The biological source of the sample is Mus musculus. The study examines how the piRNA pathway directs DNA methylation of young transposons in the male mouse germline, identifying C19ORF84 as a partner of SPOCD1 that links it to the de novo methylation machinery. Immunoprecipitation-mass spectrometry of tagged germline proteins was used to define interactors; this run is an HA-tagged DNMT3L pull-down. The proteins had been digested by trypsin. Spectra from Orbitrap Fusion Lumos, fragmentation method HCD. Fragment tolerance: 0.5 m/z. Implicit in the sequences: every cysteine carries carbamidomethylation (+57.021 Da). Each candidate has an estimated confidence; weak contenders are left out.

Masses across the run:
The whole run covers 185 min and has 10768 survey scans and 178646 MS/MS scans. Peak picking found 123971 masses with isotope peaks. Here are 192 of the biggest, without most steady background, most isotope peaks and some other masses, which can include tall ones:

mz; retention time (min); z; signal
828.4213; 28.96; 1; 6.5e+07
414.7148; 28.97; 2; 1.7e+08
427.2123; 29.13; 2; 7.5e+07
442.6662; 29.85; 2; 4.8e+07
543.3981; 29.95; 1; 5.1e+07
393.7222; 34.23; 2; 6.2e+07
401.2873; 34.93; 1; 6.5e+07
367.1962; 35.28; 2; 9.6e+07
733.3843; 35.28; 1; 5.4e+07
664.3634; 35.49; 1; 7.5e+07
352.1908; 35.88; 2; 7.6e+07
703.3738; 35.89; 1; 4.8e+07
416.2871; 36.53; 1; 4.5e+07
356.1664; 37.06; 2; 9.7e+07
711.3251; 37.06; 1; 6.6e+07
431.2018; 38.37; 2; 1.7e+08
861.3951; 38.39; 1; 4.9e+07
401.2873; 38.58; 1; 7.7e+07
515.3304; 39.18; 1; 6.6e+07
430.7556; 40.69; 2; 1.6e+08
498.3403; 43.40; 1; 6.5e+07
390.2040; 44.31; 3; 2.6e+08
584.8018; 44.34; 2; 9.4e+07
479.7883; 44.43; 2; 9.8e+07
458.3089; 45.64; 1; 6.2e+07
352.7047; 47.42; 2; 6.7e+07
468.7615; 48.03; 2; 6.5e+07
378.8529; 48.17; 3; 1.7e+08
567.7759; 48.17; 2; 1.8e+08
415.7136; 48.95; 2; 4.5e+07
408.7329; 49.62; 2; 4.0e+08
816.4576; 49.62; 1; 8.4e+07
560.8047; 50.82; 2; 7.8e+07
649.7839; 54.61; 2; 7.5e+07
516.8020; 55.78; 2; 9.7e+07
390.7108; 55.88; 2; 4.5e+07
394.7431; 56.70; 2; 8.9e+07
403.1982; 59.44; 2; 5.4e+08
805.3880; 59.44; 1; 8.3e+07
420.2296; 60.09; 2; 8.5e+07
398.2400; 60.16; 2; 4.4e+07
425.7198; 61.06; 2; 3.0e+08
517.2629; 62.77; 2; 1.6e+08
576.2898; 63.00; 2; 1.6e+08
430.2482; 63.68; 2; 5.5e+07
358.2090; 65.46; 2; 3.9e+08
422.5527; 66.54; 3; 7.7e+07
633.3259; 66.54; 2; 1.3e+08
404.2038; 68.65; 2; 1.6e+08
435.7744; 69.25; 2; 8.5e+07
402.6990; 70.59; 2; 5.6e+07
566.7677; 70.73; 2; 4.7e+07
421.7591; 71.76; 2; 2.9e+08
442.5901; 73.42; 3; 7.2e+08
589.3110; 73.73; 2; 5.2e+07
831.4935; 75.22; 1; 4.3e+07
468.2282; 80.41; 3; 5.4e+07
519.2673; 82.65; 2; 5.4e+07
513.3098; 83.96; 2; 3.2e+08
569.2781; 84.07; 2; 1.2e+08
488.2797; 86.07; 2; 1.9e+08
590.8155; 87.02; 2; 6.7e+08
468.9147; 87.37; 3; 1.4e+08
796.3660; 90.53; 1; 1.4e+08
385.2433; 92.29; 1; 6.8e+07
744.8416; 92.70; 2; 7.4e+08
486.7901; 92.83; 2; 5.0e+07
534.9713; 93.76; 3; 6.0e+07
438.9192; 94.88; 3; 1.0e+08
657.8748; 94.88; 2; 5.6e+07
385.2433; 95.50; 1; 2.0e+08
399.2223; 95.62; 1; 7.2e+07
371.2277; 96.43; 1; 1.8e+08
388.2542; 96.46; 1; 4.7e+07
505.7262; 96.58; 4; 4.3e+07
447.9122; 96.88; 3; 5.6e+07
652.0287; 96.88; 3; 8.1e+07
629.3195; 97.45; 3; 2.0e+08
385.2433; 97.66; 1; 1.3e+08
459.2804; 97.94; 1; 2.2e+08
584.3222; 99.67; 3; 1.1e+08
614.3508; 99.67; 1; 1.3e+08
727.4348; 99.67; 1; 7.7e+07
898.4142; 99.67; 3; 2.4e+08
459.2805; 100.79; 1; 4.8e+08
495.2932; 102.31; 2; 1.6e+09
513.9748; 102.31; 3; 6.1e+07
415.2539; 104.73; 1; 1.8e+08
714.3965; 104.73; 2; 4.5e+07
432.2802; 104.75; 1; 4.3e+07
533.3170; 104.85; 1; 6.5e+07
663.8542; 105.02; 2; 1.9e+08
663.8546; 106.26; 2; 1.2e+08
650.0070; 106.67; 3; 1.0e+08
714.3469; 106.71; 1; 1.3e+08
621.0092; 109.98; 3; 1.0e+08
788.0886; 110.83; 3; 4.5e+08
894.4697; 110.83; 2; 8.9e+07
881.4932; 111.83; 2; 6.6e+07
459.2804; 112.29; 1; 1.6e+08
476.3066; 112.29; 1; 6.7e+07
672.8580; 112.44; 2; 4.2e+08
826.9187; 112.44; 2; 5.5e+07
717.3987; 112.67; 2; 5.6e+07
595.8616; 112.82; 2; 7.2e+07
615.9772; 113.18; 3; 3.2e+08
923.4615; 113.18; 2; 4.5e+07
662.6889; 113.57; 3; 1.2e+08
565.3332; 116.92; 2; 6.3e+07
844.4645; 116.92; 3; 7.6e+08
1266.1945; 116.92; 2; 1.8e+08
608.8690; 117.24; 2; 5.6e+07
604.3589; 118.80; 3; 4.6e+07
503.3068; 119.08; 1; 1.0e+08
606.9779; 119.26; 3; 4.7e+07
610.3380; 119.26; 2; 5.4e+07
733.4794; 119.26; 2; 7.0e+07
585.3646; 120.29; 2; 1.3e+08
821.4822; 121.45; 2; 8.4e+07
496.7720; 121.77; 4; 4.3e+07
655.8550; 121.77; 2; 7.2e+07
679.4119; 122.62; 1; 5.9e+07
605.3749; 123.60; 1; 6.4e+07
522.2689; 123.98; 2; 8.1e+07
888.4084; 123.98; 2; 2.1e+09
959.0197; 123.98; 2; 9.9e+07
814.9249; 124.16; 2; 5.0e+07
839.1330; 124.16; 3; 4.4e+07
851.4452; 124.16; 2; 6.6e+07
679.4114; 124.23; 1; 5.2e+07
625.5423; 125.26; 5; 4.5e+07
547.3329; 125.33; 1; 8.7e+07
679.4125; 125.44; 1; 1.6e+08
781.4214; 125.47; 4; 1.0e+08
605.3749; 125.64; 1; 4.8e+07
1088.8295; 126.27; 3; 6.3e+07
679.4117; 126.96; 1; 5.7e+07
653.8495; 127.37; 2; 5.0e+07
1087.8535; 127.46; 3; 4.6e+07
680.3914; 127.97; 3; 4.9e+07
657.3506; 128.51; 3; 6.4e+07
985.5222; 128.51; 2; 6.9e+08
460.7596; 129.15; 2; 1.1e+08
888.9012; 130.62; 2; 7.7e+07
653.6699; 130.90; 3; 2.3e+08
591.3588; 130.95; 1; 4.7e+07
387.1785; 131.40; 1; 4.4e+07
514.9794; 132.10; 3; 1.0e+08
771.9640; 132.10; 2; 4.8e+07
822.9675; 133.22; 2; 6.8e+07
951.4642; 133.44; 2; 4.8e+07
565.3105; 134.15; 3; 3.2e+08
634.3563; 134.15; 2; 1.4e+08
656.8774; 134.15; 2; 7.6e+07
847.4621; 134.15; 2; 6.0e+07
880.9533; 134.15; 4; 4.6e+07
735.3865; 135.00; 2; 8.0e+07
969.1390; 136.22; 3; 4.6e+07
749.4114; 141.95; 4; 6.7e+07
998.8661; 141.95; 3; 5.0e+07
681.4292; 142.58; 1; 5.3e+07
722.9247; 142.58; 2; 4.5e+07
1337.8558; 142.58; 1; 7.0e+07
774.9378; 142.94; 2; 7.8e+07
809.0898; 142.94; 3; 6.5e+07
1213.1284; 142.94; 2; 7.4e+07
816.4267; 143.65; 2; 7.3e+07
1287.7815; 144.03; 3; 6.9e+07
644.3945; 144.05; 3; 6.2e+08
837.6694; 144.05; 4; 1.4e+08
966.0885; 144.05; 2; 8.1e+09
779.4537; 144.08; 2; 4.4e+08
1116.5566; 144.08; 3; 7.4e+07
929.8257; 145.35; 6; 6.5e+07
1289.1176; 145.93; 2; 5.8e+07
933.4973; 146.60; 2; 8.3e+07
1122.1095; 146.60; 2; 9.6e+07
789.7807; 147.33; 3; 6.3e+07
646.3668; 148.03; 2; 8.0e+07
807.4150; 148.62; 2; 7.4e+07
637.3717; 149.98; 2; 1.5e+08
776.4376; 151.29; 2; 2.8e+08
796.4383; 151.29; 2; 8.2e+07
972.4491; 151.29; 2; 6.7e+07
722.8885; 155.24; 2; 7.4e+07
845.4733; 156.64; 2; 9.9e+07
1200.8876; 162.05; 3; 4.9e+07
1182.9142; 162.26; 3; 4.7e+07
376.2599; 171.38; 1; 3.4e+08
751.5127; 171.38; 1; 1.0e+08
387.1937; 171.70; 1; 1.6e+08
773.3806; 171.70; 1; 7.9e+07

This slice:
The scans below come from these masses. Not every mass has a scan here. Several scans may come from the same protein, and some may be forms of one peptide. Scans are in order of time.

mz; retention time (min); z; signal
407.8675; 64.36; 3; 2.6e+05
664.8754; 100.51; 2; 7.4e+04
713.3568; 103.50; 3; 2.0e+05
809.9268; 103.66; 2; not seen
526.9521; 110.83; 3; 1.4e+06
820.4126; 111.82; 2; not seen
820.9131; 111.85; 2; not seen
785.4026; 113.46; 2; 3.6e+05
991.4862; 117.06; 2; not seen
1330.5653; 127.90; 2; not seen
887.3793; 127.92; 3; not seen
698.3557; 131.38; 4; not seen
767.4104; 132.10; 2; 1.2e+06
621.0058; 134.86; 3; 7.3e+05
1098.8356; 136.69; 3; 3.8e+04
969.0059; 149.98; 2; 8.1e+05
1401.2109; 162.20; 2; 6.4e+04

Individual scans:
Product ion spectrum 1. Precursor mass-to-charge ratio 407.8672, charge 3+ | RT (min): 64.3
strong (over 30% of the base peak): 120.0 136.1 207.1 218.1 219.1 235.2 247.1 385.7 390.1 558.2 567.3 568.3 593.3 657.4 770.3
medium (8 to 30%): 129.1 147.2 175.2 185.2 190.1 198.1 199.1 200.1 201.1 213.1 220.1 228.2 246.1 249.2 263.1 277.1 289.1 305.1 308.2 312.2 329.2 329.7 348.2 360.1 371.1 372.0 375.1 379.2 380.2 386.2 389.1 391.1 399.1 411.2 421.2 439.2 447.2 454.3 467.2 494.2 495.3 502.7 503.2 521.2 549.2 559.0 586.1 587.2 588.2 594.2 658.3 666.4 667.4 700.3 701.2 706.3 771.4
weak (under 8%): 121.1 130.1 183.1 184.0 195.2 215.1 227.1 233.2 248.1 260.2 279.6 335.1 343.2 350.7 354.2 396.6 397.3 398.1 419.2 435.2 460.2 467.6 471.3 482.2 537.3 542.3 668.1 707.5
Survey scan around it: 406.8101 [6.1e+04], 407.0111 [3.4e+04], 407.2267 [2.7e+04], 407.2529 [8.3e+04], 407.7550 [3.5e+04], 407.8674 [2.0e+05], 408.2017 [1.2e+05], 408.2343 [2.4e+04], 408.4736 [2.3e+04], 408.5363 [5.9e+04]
Peak identities:
175.2: y1 +R
312.2: y2 +H
411.2: y3 +V
558.2: y4 +M[Oxidation]
279.6: y4^2+
657.4: y5 +V
329.2: y5^2+
770.3: y6 +I
385.7: y6^2+
467.2: y7^2+ +Y
502.7: y8^2+ +A
218.1: b2 +GC
289.1: b3 +A
190.1: a2
136.1: imm(Y)
559.0: y4 isotope
658.3: y5 isotope
771.4: y6 isotope
Possible peptides:
1) GCAYIVM[Oxidation]VHR, probability 0.99

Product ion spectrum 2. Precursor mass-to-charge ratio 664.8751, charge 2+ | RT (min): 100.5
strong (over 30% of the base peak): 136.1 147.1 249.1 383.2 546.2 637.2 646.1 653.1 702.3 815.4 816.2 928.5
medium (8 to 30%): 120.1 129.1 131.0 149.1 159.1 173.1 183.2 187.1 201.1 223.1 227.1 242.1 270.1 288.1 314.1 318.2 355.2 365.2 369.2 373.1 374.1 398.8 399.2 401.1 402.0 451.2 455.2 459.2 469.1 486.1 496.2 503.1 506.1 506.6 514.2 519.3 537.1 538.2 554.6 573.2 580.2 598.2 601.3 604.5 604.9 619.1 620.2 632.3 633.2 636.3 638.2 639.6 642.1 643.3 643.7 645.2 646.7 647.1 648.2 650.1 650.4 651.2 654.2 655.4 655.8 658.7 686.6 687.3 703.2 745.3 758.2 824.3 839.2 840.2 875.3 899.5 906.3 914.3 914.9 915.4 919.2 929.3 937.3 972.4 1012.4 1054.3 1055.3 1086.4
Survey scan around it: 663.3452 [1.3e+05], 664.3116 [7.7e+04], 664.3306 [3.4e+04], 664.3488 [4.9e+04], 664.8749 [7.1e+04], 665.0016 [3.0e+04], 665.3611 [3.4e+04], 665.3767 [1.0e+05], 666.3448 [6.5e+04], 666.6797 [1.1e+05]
Peak identities:
147.1: y1 +K
459.2: y5
546.2: y6 +S
645.2: y7 +V
702.3: y8 +G
815.4: y9 +L
928.5: y10 +I
201.1: b2 +EA
288.1: b3 +S
401.1: b4 +L
514.2: b5 +I
270.1: b3-H2O
383.2: b4-H2O
496.2: b5-H2O
173.1: a2
373.1: a4
655.8: parent-H2O^2+
703.2: y8 isotope
816.2: y9 isotope
929.3: y10 isotope
Possible peptides:
1) EASLILGVSPSAGK, probability 0.99

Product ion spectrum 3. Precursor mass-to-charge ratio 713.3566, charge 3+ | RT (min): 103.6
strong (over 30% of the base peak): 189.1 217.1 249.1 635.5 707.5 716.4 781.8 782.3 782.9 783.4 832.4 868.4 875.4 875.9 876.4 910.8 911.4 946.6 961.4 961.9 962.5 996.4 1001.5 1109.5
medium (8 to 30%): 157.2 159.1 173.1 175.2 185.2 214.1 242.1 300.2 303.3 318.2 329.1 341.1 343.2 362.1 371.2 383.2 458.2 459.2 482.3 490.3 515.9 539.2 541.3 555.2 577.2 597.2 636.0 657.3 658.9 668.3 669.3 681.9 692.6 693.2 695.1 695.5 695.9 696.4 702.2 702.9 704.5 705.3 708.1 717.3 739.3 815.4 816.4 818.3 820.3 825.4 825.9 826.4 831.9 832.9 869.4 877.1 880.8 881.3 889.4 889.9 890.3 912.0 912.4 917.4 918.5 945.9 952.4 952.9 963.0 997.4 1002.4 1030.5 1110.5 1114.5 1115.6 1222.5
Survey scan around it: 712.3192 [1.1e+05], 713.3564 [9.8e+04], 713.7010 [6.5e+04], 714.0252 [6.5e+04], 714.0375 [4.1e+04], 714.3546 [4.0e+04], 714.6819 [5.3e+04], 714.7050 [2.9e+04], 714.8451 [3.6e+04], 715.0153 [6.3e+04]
Peak identities:
175.2: y1 +R
303.3: y2 +K
716.4: y6
815.4: y7 +V
1001.5: y8 +W
1114.5: y9 +L
658.9: y11^2+ +TT
782.3: y13^2+ +CS
832.4: y14^2+ +V
875.4: y15^2+ +S
911.4: y16^2+ +A
961.4: y17^2+ +T
217.1: b2 +SE
318.2: b3 +T
300.2: b3-H2O
371.2: b4-H2O
458.2: b5-H2O
189.1: a2
702.9: y12^2+ or b13-H2O^2+
707.5: parent-H2O^3+
159.1: imm(W)
1002.4: y8 isotope
Possible peptides:
1) SETASVCSTTLWVGQLDKR, probability 0.99

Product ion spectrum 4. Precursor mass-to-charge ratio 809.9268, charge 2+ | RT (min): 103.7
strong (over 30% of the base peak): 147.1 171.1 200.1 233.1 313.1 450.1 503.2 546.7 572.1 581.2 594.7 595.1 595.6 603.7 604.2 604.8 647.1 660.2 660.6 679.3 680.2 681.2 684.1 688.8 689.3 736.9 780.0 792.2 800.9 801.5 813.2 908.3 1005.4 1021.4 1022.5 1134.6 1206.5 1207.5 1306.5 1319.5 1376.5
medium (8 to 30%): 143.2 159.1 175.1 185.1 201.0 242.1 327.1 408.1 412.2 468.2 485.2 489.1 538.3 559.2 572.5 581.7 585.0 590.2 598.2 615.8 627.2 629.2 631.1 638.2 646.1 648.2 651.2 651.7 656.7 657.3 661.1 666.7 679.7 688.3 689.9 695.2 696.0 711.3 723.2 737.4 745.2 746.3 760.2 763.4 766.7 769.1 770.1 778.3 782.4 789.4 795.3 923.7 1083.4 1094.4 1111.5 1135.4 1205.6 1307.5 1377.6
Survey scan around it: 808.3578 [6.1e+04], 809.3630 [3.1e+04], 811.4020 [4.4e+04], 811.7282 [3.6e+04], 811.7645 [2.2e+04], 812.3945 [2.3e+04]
Peak identities:
147.1: y1 +K
695.2: y6
908.3: y8 +NV
1021.4: y9 +L
1134.6: y10 +L
1205.6: y11 +A
1306.5: y12 +T
200.1: b2 +QA
313.1: b3 +I
485.2: b5 +TA
598.2: b6 +L
711.3: b7 +L
468.2: b5-NH3
800.9: parent-H2O^2+
1022.5: y9 isotope
1135.4: y10 isotope
1307.5: y12 isotope
Possible peptides:
1) QAITALLNVQSGM[Oxidation]EK, probability 0.98

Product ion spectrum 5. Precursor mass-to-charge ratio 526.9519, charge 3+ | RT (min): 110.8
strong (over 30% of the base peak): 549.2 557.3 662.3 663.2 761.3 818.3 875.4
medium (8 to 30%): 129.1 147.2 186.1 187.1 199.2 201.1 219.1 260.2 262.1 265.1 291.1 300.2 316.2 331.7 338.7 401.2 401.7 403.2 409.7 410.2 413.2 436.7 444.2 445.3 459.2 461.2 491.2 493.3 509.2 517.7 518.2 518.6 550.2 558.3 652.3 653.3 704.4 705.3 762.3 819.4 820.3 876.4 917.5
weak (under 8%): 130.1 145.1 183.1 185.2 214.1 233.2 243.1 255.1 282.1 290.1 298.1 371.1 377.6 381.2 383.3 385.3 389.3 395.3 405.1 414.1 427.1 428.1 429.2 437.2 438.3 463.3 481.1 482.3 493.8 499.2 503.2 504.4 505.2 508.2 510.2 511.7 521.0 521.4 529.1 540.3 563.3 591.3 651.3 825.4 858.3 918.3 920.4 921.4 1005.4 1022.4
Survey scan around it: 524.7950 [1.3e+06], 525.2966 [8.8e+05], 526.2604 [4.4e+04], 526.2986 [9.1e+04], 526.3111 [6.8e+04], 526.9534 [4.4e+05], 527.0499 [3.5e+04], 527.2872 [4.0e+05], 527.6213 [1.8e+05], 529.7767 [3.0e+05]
Peak identities:
147.2: y1 +K
260.2: y2 +I
389.3: y3 +E
549.2: y4 +C
662.3: y5 +L
331.7: y5^2+
761.3: y6 +V
381.2: y6^2+
875.4: y7 +N
1022.4: y8 +F
511.7: y8^2+
652.3: y11^2+ +PAL
444.2: b4
557.3: b5 +L
704.4: b6 +F
818.3: b7 +N
409.7: b7^2+
917.5: b8 +V
459.2: b8^2+
243.1: y2-NH3
540.3: b5-NH3
550.2: y4 isotope
558.3: b5 isotope
663.2: y5 isotope
705.3: b6 isotope
762.3: y6 isotope
819.4: b7 isotope
876.4: y7 isotope
918.3: b8 isotope
Possible peptides:
1) M[Oxidation]KPALFNVLCEIK, probability 0.99

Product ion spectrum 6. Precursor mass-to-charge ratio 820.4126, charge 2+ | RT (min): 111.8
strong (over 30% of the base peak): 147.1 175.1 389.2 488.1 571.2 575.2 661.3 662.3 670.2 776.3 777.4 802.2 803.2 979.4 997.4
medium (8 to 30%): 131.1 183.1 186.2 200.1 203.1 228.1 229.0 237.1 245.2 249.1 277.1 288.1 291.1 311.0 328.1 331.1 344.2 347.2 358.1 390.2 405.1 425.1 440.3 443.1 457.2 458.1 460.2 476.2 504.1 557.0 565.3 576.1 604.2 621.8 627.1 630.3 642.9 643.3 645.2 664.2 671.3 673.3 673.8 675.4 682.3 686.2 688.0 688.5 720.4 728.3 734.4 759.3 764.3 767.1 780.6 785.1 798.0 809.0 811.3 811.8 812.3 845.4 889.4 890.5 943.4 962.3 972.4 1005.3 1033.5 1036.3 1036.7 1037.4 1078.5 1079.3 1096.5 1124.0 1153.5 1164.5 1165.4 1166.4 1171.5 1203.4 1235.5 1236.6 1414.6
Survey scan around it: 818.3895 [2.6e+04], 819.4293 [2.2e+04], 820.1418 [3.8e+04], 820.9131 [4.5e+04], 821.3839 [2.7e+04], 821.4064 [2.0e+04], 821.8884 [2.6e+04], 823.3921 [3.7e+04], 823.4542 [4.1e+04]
Peak identities:
175.1: y1 +R
288.1: y2 +I
661.3: y5 +PYL
776.3: y6 +D
889.4: y7 +L
1164.5: y9 +QM[Oxidation]
1235.5: y10 +A
682.3: y11^2+ +Q
277.1: b2 +FE
405.1: b3 +Q
476.2: b4 +A
604.2: b5 +Q
979.4: b8 +M[Oxidation]LD
759.3: y6-NH3
458.1: b4-H2O
249.1: a2
811.3: parent-H2O^2+
890.5: y7 isotope
1165.4: y9 isotope
1236.6: y10 isotope
Possible peptides:
1) FEQAQM[Oxidation]LDPYLIR, probability 0.99

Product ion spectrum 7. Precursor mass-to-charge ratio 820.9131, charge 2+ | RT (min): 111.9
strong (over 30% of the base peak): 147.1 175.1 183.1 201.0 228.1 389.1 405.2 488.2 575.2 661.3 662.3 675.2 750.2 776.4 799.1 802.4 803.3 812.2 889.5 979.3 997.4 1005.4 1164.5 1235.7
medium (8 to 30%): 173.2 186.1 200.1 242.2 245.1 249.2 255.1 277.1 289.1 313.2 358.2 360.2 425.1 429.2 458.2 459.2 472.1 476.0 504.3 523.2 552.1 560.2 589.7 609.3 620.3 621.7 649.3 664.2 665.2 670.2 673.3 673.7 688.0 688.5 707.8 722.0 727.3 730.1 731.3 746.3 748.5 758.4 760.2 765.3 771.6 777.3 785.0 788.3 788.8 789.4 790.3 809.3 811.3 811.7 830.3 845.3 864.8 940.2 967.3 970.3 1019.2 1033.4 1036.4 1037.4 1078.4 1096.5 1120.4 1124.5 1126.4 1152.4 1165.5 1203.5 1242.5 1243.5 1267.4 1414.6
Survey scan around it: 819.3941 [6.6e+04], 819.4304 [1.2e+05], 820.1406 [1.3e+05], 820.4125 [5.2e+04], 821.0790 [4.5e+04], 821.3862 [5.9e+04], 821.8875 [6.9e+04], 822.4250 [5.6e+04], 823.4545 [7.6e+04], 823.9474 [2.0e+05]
Peak identities:
175.1: y1 +R
661.3: y5
776.4: y6 +D
389.1: y6^2+
889.5: y7 +L
1036.4: y8 +M[Oxidation]
1164.5: y9 +Q
1235.7: y10 +A
277.1: b2 +FE
405.2: b3 +Q
476.0: b4 +A
979.3: b8
758.4: y6-H2O
458.2: b4-H2O
459.2: b4-NH3
249.2: a2
811.3: parent-H2O^2+
1165.5: y9 isotope
Possible peptides:
1) FEQAQM[Oxidation]LDPYLIR with an M+1 precursor, probability 0.99

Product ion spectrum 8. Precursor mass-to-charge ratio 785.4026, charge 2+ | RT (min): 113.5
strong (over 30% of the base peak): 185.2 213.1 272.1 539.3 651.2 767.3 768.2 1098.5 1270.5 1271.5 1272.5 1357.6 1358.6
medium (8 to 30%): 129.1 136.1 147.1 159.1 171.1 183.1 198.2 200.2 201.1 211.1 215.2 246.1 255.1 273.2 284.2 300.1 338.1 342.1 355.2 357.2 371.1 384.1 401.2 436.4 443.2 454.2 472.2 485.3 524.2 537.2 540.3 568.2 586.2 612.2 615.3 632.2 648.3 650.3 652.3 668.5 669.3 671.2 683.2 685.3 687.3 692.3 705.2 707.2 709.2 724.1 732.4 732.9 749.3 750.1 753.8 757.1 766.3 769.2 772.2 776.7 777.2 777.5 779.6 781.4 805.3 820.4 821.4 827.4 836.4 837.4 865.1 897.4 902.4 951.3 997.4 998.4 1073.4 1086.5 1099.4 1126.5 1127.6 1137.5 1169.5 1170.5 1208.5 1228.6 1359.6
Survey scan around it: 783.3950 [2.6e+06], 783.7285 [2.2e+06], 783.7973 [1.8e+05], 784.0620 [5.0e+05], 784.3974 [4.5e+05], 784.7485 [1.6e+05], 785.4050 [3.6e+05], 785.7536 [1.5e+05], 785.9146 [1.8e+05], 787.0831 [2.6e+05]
Peak identities:
537.2: y5
650.3: y6 +L
749.3: y7 +V
836.4: y8 +S
951.3: y9 +D
1098.5: y10 +F
1169.5: y11 +A
1270.5: y12 +T
1357.6: y13 +S
213.1: b2 +VL
300.1: b3 +S
401.2: b4 +T
472.2: b5 +A
732.4: y7-NH3
454.2: b5-H2O
902.4: b9-H2O
185.2: a2
272.1: a3
1271.5: y12 isotope
Possible peptides:
1) VLSTAFDSVLTSDKS, probability 0.99

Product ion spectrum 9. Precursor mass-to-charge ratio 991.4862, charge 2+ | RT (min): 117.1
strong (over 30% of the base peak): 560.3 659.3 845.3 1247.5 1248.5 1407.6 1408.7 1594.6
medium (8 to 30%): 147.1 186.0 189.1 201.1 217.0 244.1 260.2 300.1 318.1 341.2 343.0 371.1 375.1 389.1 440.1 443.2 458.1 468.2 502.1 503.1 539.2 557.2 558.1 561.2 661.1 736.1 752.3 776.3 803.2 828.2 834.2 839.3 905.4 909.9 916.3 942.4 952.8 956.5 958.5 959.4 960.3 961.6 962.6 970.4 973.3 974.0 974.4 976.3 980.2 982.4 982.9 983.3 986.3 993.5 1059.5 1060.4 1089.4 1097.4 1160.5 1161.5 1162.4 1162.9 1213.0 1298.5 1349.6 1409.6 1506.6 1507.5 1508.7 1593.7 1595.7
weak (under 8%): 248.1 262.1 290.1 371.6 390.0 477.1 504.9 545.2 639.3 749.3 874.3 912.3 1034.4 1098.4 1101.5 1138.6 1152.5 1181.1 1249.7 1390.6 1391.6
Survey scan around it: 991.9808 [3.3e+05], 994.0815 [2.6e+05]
Relative to scan 3, the neutral mass is about 156.09 Da lighter. Shared peaks include that scan's b2 and b3. Shifted by that mass: that scan's y2 to 147.1 (y1 here), y6 to 560.3 (y5 here), y7 to 659.3 (y6 here), y8 to 845.3 (y7 here), y9 to 958.5 (y8 here).
Peak identities:
147.1: y1 +K
262.1: y2 +D
375.1: y3 +L
560.3: y5 +GQ
659.3: y6 +V
845.3: y7 +W
958.5: y8 +L
1059.5: y9 +T
1160.5: y10 +T
1247.5: y11 +S
1407.6: y12 +C
1506.6: y13 +V
1593.7: y14 +S
217.0: b2 +SE
318.1: b3 +T
389.1: b4 +A
244.1: y2-H2O
1390.6: y12-NH3
874.3: y16-H2O^2+
300.1: b3-H2O
371.1: b4-H2O
458.1: b5-H2O
557.2: b6-H2O
905.4: b9-H2O
290.1: a3
982.4: parent-H2O^2+
561.2: y5 isotope
1060.4: y9 isotope
1248.5: y11 isotope
1391.6: y12-NH3 isotope
1408.7: y12 isotope
Possible peptides:
1) SETASVCSTTLWVGQLDK, probability 0.90

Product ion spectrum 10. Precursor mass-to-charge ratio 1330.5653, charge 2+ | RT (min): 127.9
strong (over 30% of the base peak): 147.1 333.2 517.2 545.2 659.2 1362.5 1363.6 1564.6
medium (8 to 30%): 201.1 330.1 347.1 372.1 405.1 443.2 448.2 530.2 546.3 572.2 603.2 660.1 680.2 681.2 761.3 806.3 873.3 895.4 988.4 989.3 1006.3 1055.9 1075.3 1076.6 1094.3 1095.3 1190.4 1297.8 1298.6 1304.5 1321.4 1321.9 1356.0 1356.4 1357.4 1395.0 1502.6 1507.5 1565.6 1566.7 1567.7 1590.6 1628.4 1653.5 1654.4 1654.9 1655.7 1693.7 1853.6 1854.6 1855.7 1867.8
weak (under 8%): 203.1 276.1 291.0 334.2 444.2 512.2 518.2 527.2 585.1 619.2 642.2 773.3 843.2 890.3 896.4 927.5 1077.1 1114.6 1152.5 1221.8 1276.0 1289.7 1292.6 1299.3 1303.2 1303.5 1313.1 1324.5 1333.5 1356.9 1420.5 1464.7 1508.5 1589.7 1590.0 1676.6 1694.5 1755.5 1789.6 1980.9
Peak identities:
147.1: y1 +K
333.2: y2 +W
448.2: y3 +D
545.2: y4 +P
873.3: y7 +TLN
988.4: y8 +D
1075.3: y9 +S
1190.4: y10 +D
1303.5: y11 +L
1507.5: y13 +GM[Oxidation]
1564.6: y14 +G
1693.7: y15 +E
1853.6: y16 +C
927.5: y16^2+
201.1: b2 +AE
330.1: b3 +E
443.2: b4 +L
572.2: b5 +E
806.3: b7 +SF
1095.3: b9 +CE
1152.5: b10 +G
1356.4: b12 +GM[Oxidation]
527.2: y4-H2O
1676.6: y15-NH3
1653.5: b15-H2O
659.2: y5 or b6
546.3: y4 isotope
1508.5: y13 isotope
1565.6: y14 isotope
1654.4: b15-H2O isotope
1694.5: y15 isotope
1854.6: y16 isotope
Possible peptides:
1) AEELESFCEGGM[Oxidation]LDSDTLNPDWK with an M+1 precursor, probability 0.99

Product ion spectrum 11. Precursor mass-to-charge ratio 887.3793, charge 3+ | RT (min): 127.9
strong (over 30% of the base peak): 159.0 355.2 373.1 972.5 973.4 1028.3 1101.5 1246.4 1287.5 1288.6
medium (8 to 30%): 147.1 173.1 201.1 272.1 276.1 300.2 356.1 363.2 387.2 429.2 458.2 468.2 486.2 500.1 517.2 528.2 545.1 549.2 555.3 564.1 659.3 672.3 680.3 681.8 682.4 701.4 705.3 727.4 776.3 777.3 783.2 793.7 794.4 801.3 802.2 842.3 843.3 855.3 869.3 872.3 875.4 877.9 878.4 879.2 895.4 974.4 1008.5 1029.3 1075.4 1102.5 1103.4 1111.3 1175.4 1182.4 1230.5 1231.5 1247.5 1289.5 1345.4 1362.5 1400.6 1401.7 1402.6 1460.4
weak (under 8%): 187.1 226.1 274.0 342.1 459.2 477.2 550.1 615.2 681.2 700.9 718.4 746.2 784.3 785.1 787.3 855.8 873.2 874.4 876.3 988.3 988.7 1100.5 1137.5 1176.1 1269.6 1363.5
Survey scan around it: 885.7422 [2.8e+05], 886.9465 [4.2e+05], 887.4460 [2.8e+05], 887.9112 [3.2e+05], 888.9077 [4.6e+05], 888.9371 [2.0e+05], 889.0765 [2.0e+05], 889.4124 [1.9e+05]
Peak identities:
147.1: y1 +K
545.1: y4 +PDW
988.7: y8
1075.4: y9 +S
783.2: y14^2+
1230.5: y21^2+
201.1: b2 +AE
528.2: y4-NH3
173.1: a2
659.3: y5 or b6
159.0: imm(W)
Possible peptides:
1) AEELESFCEGGM[Oxidation]LDSDTLNPDWK with an M+1 precursor, probability 0.45

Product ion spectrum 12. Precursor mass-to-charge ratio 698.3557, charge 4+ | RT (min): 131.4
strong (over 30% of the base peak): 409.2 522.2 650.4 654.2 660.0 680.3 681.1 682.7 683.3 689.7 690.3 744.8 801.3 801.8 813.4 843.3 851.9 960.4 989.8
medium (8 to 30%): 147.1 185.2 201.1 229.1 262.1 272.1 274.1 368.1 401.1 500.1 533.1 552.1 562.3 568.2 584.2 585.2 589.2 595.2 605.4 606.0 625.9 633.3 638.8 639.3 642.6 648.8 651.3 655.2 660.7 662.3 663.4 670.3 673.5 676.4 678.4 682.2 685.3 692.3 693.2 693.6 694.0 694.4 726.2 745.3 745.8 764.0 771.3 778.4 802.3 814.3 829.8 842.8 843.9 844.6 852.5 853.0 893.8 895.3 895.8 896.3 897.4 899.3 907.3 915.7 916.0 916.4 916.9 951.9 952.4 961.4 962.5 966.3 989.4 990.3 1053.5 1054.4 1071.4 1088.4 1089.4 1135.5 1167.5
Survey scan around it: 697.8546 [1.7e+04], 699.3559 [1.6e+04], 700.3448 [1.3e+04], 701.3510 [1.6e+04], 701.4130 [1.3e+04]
Peak identities:
262.1: y2 +SR
409.2: y3 +F
522.2: y4 +L
650.4: y5 +Q
813.4: y6 +Y
960.4: y7 +M[Oxidation]
1088.4: y8 +Q
778.4: b7
907.3: b8 +E
589.2: b10^2+ +NR
638.8: b11^2+ +V
744.8: b13^2+ +PD
801.3: b14^2+ +L
851.9: b15^2+ +T
916.0: b16^2+ +Q
989.8: b17^2+ +M[Oxidation]
660.0: b17^3+
633.3: y5-NH3
272.1: a3
1071.4: y8-NH3 or b18^2+
651.3: y5 isotope
814.3: y6 isotope
961.4: y7 isotope
1089.4: y8 isotope
Possible peptides:
1) GLEHLLDENRVPDLTQM[Oxidation]YQLFSR, probability 0.99

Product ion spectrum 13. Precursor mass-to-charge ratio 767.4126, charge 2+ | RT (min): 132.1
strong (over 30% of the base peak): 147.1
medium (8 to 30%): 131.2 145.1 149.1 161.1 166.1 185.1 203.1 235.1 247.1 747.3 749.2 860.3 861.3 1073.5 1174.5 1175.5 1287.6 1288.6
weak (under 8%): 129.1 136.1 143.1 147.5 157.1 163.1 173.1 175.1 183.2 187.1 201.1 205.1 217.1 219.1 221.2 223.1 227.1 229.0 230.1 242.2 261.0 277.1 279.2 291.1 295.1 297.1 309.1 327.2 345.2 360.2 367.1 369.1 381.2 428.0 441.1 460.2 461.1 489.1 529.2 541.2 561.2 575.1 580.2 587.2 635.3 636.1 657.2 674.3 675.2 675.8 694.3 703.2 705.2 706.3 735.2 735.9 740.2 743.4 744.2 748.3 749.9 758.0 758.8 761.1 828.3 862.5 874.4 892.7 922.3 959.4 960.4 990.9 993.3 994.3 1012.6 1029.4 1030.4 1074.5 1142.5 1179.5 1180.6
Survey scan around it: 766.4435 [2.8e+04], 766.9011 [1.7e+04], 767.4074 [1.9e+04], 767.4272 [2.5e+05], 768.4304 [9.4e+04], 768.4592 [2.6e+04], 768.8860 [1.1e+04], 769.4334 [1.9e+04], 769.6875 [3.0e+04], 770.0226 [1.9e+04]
Peak identities:
175.1: y1 +R
345.2: y3 +LG
460.2: y4 +D
561.2: y5 +T
747.3: y6 +W
860.3: y7 +L
959.4: y8 +V
1073.5: y9 +N
1174.5: y10 +T
1287.6: y11 +L
247.1: b2 +VM[Oxidation]
360.2: b3 +L
575.1: b5 +TN
674.3: b6 +V
157.1: y1-H2O
327.2: y3-H2O
229.0: b2-H2O
657.2: b6-NH3
219.1: a2
748.3: y6 isotope
861.3: y7 isotope
960.4: y8 isotope
1175.5: y10 isotope
1288.6: y11 isotope
Possible peptides:
1) VM[Oxidation]LTNVLWTDLGR, probability 0.99

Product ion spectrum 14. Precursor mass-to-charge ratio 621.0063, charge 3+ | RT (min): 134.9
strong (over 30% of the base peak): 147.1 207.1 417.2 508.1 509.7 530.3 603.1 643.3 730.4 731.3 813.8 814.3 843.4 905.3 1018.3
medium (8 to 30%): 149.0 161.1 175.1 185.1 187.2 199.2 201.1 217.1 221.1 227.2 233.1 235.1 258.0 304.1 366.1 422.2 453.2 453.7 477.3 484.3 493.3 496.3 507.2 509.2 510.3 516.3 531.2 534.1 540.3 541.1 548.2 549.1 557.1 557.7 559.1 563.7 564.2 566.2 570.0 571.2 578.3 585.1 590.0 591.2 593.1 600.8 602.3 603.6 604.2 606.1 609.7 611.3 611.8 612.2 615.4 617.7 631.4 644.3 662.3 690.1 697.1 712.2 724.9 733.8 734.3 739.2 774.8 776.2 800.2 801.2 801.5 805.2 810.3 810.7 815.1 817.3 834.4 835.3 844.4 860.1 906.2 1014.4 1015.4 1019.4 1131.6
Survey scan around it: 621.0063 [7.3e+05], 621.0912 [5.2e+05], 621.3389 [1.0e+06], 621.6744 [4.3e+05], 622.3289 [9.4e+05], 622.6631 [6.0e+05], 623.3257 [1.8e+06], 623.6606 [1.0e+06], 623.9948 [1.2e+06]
Peak identities:
175.1: y1 +R
304.1: y2 +E
417.2: y3 +I
530.3: y4 +L
643.3: y5 +L
730.4: y6 +S
843.4: y7 +L
422.2: y7^2+
733.8: y12^2+
813.8: y13^2+ +C
235.1: b2 +SF
776.2: b6
905.3: b7 +E
453.2: b7^2+
1018.3: b8 +L
509.7: b8^2+
1131.6: b9 +L
566.2: b9^2+
609.7: b10^2+ +S
207.1: a2
531.2: y4 isotope
644.3: y5 isotope
731.3: y6 isotope
844.4: y7 isotope
906.2: b7 isotope
1019.4: b8 isotope
Possible peptides:
1) SFCRPQELLSLLIER, probability 0.99

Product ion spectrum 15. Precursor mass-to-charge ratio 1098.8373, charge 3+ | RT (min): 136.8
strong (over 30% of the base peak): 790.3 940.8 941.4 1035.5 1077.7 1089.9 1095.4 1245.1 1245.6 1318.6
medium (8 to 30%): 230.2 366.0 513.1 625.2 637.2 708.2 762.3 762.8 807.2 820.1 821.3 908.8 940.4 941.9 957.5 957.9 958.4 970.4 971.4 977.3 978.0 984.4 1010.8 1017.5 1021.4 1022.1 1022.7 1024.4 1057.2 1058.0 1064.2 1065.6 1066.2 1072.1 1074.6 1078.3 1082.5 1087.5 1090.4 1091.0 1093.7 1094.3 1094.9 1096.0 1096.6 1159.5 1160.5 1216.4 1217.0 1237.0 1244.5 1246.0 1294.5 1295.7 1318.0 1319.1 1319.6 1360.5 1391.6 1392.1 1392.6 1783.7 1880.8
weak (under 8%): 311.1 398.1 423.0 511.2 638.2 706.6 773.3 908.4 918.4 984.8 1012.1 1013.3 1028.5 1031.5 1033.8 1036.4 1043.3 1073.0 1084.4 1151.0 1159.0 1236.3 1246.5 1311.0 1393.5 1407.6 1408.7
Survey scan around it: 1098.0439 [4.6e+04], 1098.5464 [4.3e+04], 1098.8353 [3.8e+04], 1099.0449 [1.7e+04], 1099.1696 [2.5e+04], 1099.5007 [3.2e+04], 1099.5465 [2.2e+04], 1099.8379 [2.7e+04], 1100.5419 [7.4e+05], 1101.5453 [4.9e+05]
Peak identities:
1028.5: y9
762.8: y13^2+
957.5: y16^2+ +CDD
1021.4: y17^2+ +Q
1095.4: y18^2+ +F
1159.5: y19^2+ +Q
773.3: y19^3+
1216.4: y20^2+ +N
1245.1: y21^2+ +G
1318.6: y22^2+ +F
1392.1: y23^2+ +M[Oxidation]
977.3: y24^3+ +M[Oxidation]
366.0: b3 +DSY
513.1: b4 +M[Oxidation]
807.2: b6 +M[Oxidation]F
1294.5: b21-H2O^2+
820.1: y14^2+ or b13-H2O^2+
Possible peptides:
1) DSYM[Oxidation]M[Oxidation]FGNQFQCDDLIIRPLESQGIER, probability 0.90

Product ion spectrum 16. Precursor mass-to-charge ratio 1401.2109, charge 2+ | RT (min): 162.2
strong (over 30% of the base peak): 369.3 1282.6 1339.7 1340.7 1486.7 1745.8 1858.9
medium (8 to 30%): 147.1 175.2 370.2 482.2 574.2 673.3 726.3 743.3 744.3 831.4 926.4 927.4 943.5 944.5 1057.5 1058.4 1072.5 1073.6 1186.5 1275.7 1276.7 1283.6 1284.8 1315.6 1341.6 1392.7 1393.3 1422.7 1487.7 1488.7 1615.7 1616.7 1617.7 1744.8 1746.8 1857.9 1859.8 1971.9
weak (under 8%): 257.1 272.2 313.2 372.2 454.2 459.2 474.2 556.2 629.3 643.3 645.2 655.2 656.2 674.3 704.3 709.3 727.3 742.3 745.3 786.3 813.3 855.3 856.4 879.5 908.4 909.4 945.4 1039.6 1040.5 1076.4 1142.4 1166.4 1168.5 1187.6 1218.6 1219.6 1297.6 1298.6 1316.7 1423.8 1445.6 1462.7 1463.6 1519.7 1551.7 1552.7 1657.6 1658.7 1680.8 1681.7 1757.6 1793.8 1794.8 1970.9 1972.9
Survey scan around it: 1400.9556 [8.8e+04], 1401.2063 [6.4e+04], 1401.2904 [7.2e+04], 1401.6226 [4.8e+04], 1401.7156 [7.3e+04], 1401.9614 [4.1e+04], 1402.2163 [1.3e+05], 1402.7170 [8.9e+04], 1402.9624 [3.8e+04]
Peak identities:
272.2: y2 +PR
369.3: y3 +P
482.2: y4 +I
629.3: y5 +M[Oxidation]
743.3: y6 +N
856.4: y7 +I
943.5: y8 +S
1072.5: y9 +E
1282.6: y11 +PI
1339.7: y12 +G
1486.7: y13 +F
1615.7: y14 +E
1744.8: y15 +E
1857.9: y16 +L
1970.9: y17 +L
459.2: b4
574.2: b5 +D
673.3: b6 +V
744.3: b7 +A
831.4: b8 +S
944.5: b9 +L
1057.5: b10 +L
1186.5: b11 +E
1315.6: b12 +E
1462.7: b13 +F
1519.7: b14 +G
1616.7: b15 +P
1858.9: b17 +IE
313.2: b3-H2O
556.2: b5-H2O
655.2: b6-H2O
813.3: b8-H2O
1039.6: b10-H2O
1297.6: b12-H2O
1445.6: b13-NH3
645.2: a6
175.2: y1 or a2
726.3: b7-H2O or y6-NH3
926.4: b9-H2O or y8-NH3
370.2: y3 isotope
674.3: b6 isotope
745.3: b7 isotope
945.4: b9 isotope
1058.4: b10 isotope
1073.6: y9 isotope
1187.6: b11 isotope
1283.6: y11 isotope
1316.7: b12 isotope
1340.7: y12 isotope
1463.6: b13 isotope
1487.7: y13 isotope
1617.7: b15 isotope
1745.8: y15 isotope
1859.8: b17 isotope
1971.9: y17 isotope
Possible peptides:
1) TTQQDVASLLEEFGPIESINM[Oxidation]IPPR, probability 0.99

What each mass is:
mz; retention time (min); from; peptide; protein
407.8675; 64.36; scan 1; GCAYIVM[Oxidation]VHR; Scaf4
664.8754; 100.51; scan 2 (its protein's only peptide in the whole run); EASLILGVSPSAGK; Dnajc15 (rests on one peptide)
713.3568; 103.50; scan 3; SETASVCSTTLWVGQLDKR; Scaf4
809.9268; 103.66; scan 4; QAITALLNVQSGM[Oxidation]EK; Sos1
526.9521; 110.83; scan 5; M[Oxidation]KPALFNVLCEIK; Pbx1
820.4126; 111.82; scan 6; FEQAQM[Oxidation]LDPYLIR; Anapc7
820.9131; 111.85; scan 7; FEQAQM[Oxidation]LDPYLIR with an M+1 precursor; Anapc7
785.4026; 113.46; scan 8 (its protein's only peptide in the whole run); VLSTAFDSVLTSDKS; Itgb1bp1 (rests on one peptide)
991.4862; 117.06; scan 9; SETASVCSTTLWVGQLDK; Scaf4
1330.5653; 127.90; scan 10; AEELESFCEGGM[Oxidation]LDSDTLNPDWK with an M+1 precursor; Scaf4
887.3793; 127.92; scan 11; AEELESFCEGGM[Oxidation]LDSDTLNPDWK with an M+1 precursor (only a guess); Scaf4, if the peptide is right
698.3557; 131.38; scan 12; GLEHLLDENRVPDLTQM[Oxidation]YQLFSR; Cul4a
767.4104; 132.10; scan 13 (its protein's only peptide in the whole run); VM[Oxidation]LTNVLWTDLGR; Senp7 (rests on one peptide)
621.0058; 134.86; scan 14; SFCRPQELLSLLIER; Sos1
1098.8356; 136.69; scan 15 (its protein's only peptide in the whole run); DSYM[Oxidation]M[Oxidation]FGNQFQCDDLIIRPLESQGIER; Med7 (rests on one peptide)
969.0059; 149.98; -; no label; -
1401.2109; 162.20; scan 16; TTQQDVASLLEEFGPIESINM[Oxidation]IPPR; Scaf4

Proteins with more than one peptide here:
- Scans 1, 3, 9, 10 and 16: 5 peptides of SR-related and CTD-associated factor 4 (Scaf4, Q7TSH6). These scans cover residues 561-614 and 670-692 of its 1183 residues. Scan 11 may belong here too.
- Scans 4 and 14: 2 peptides of Son of sevenless homolog 1 (Sos1, Q62245). These scans cover residues 375-389 and 633-647 of its 1319 residues.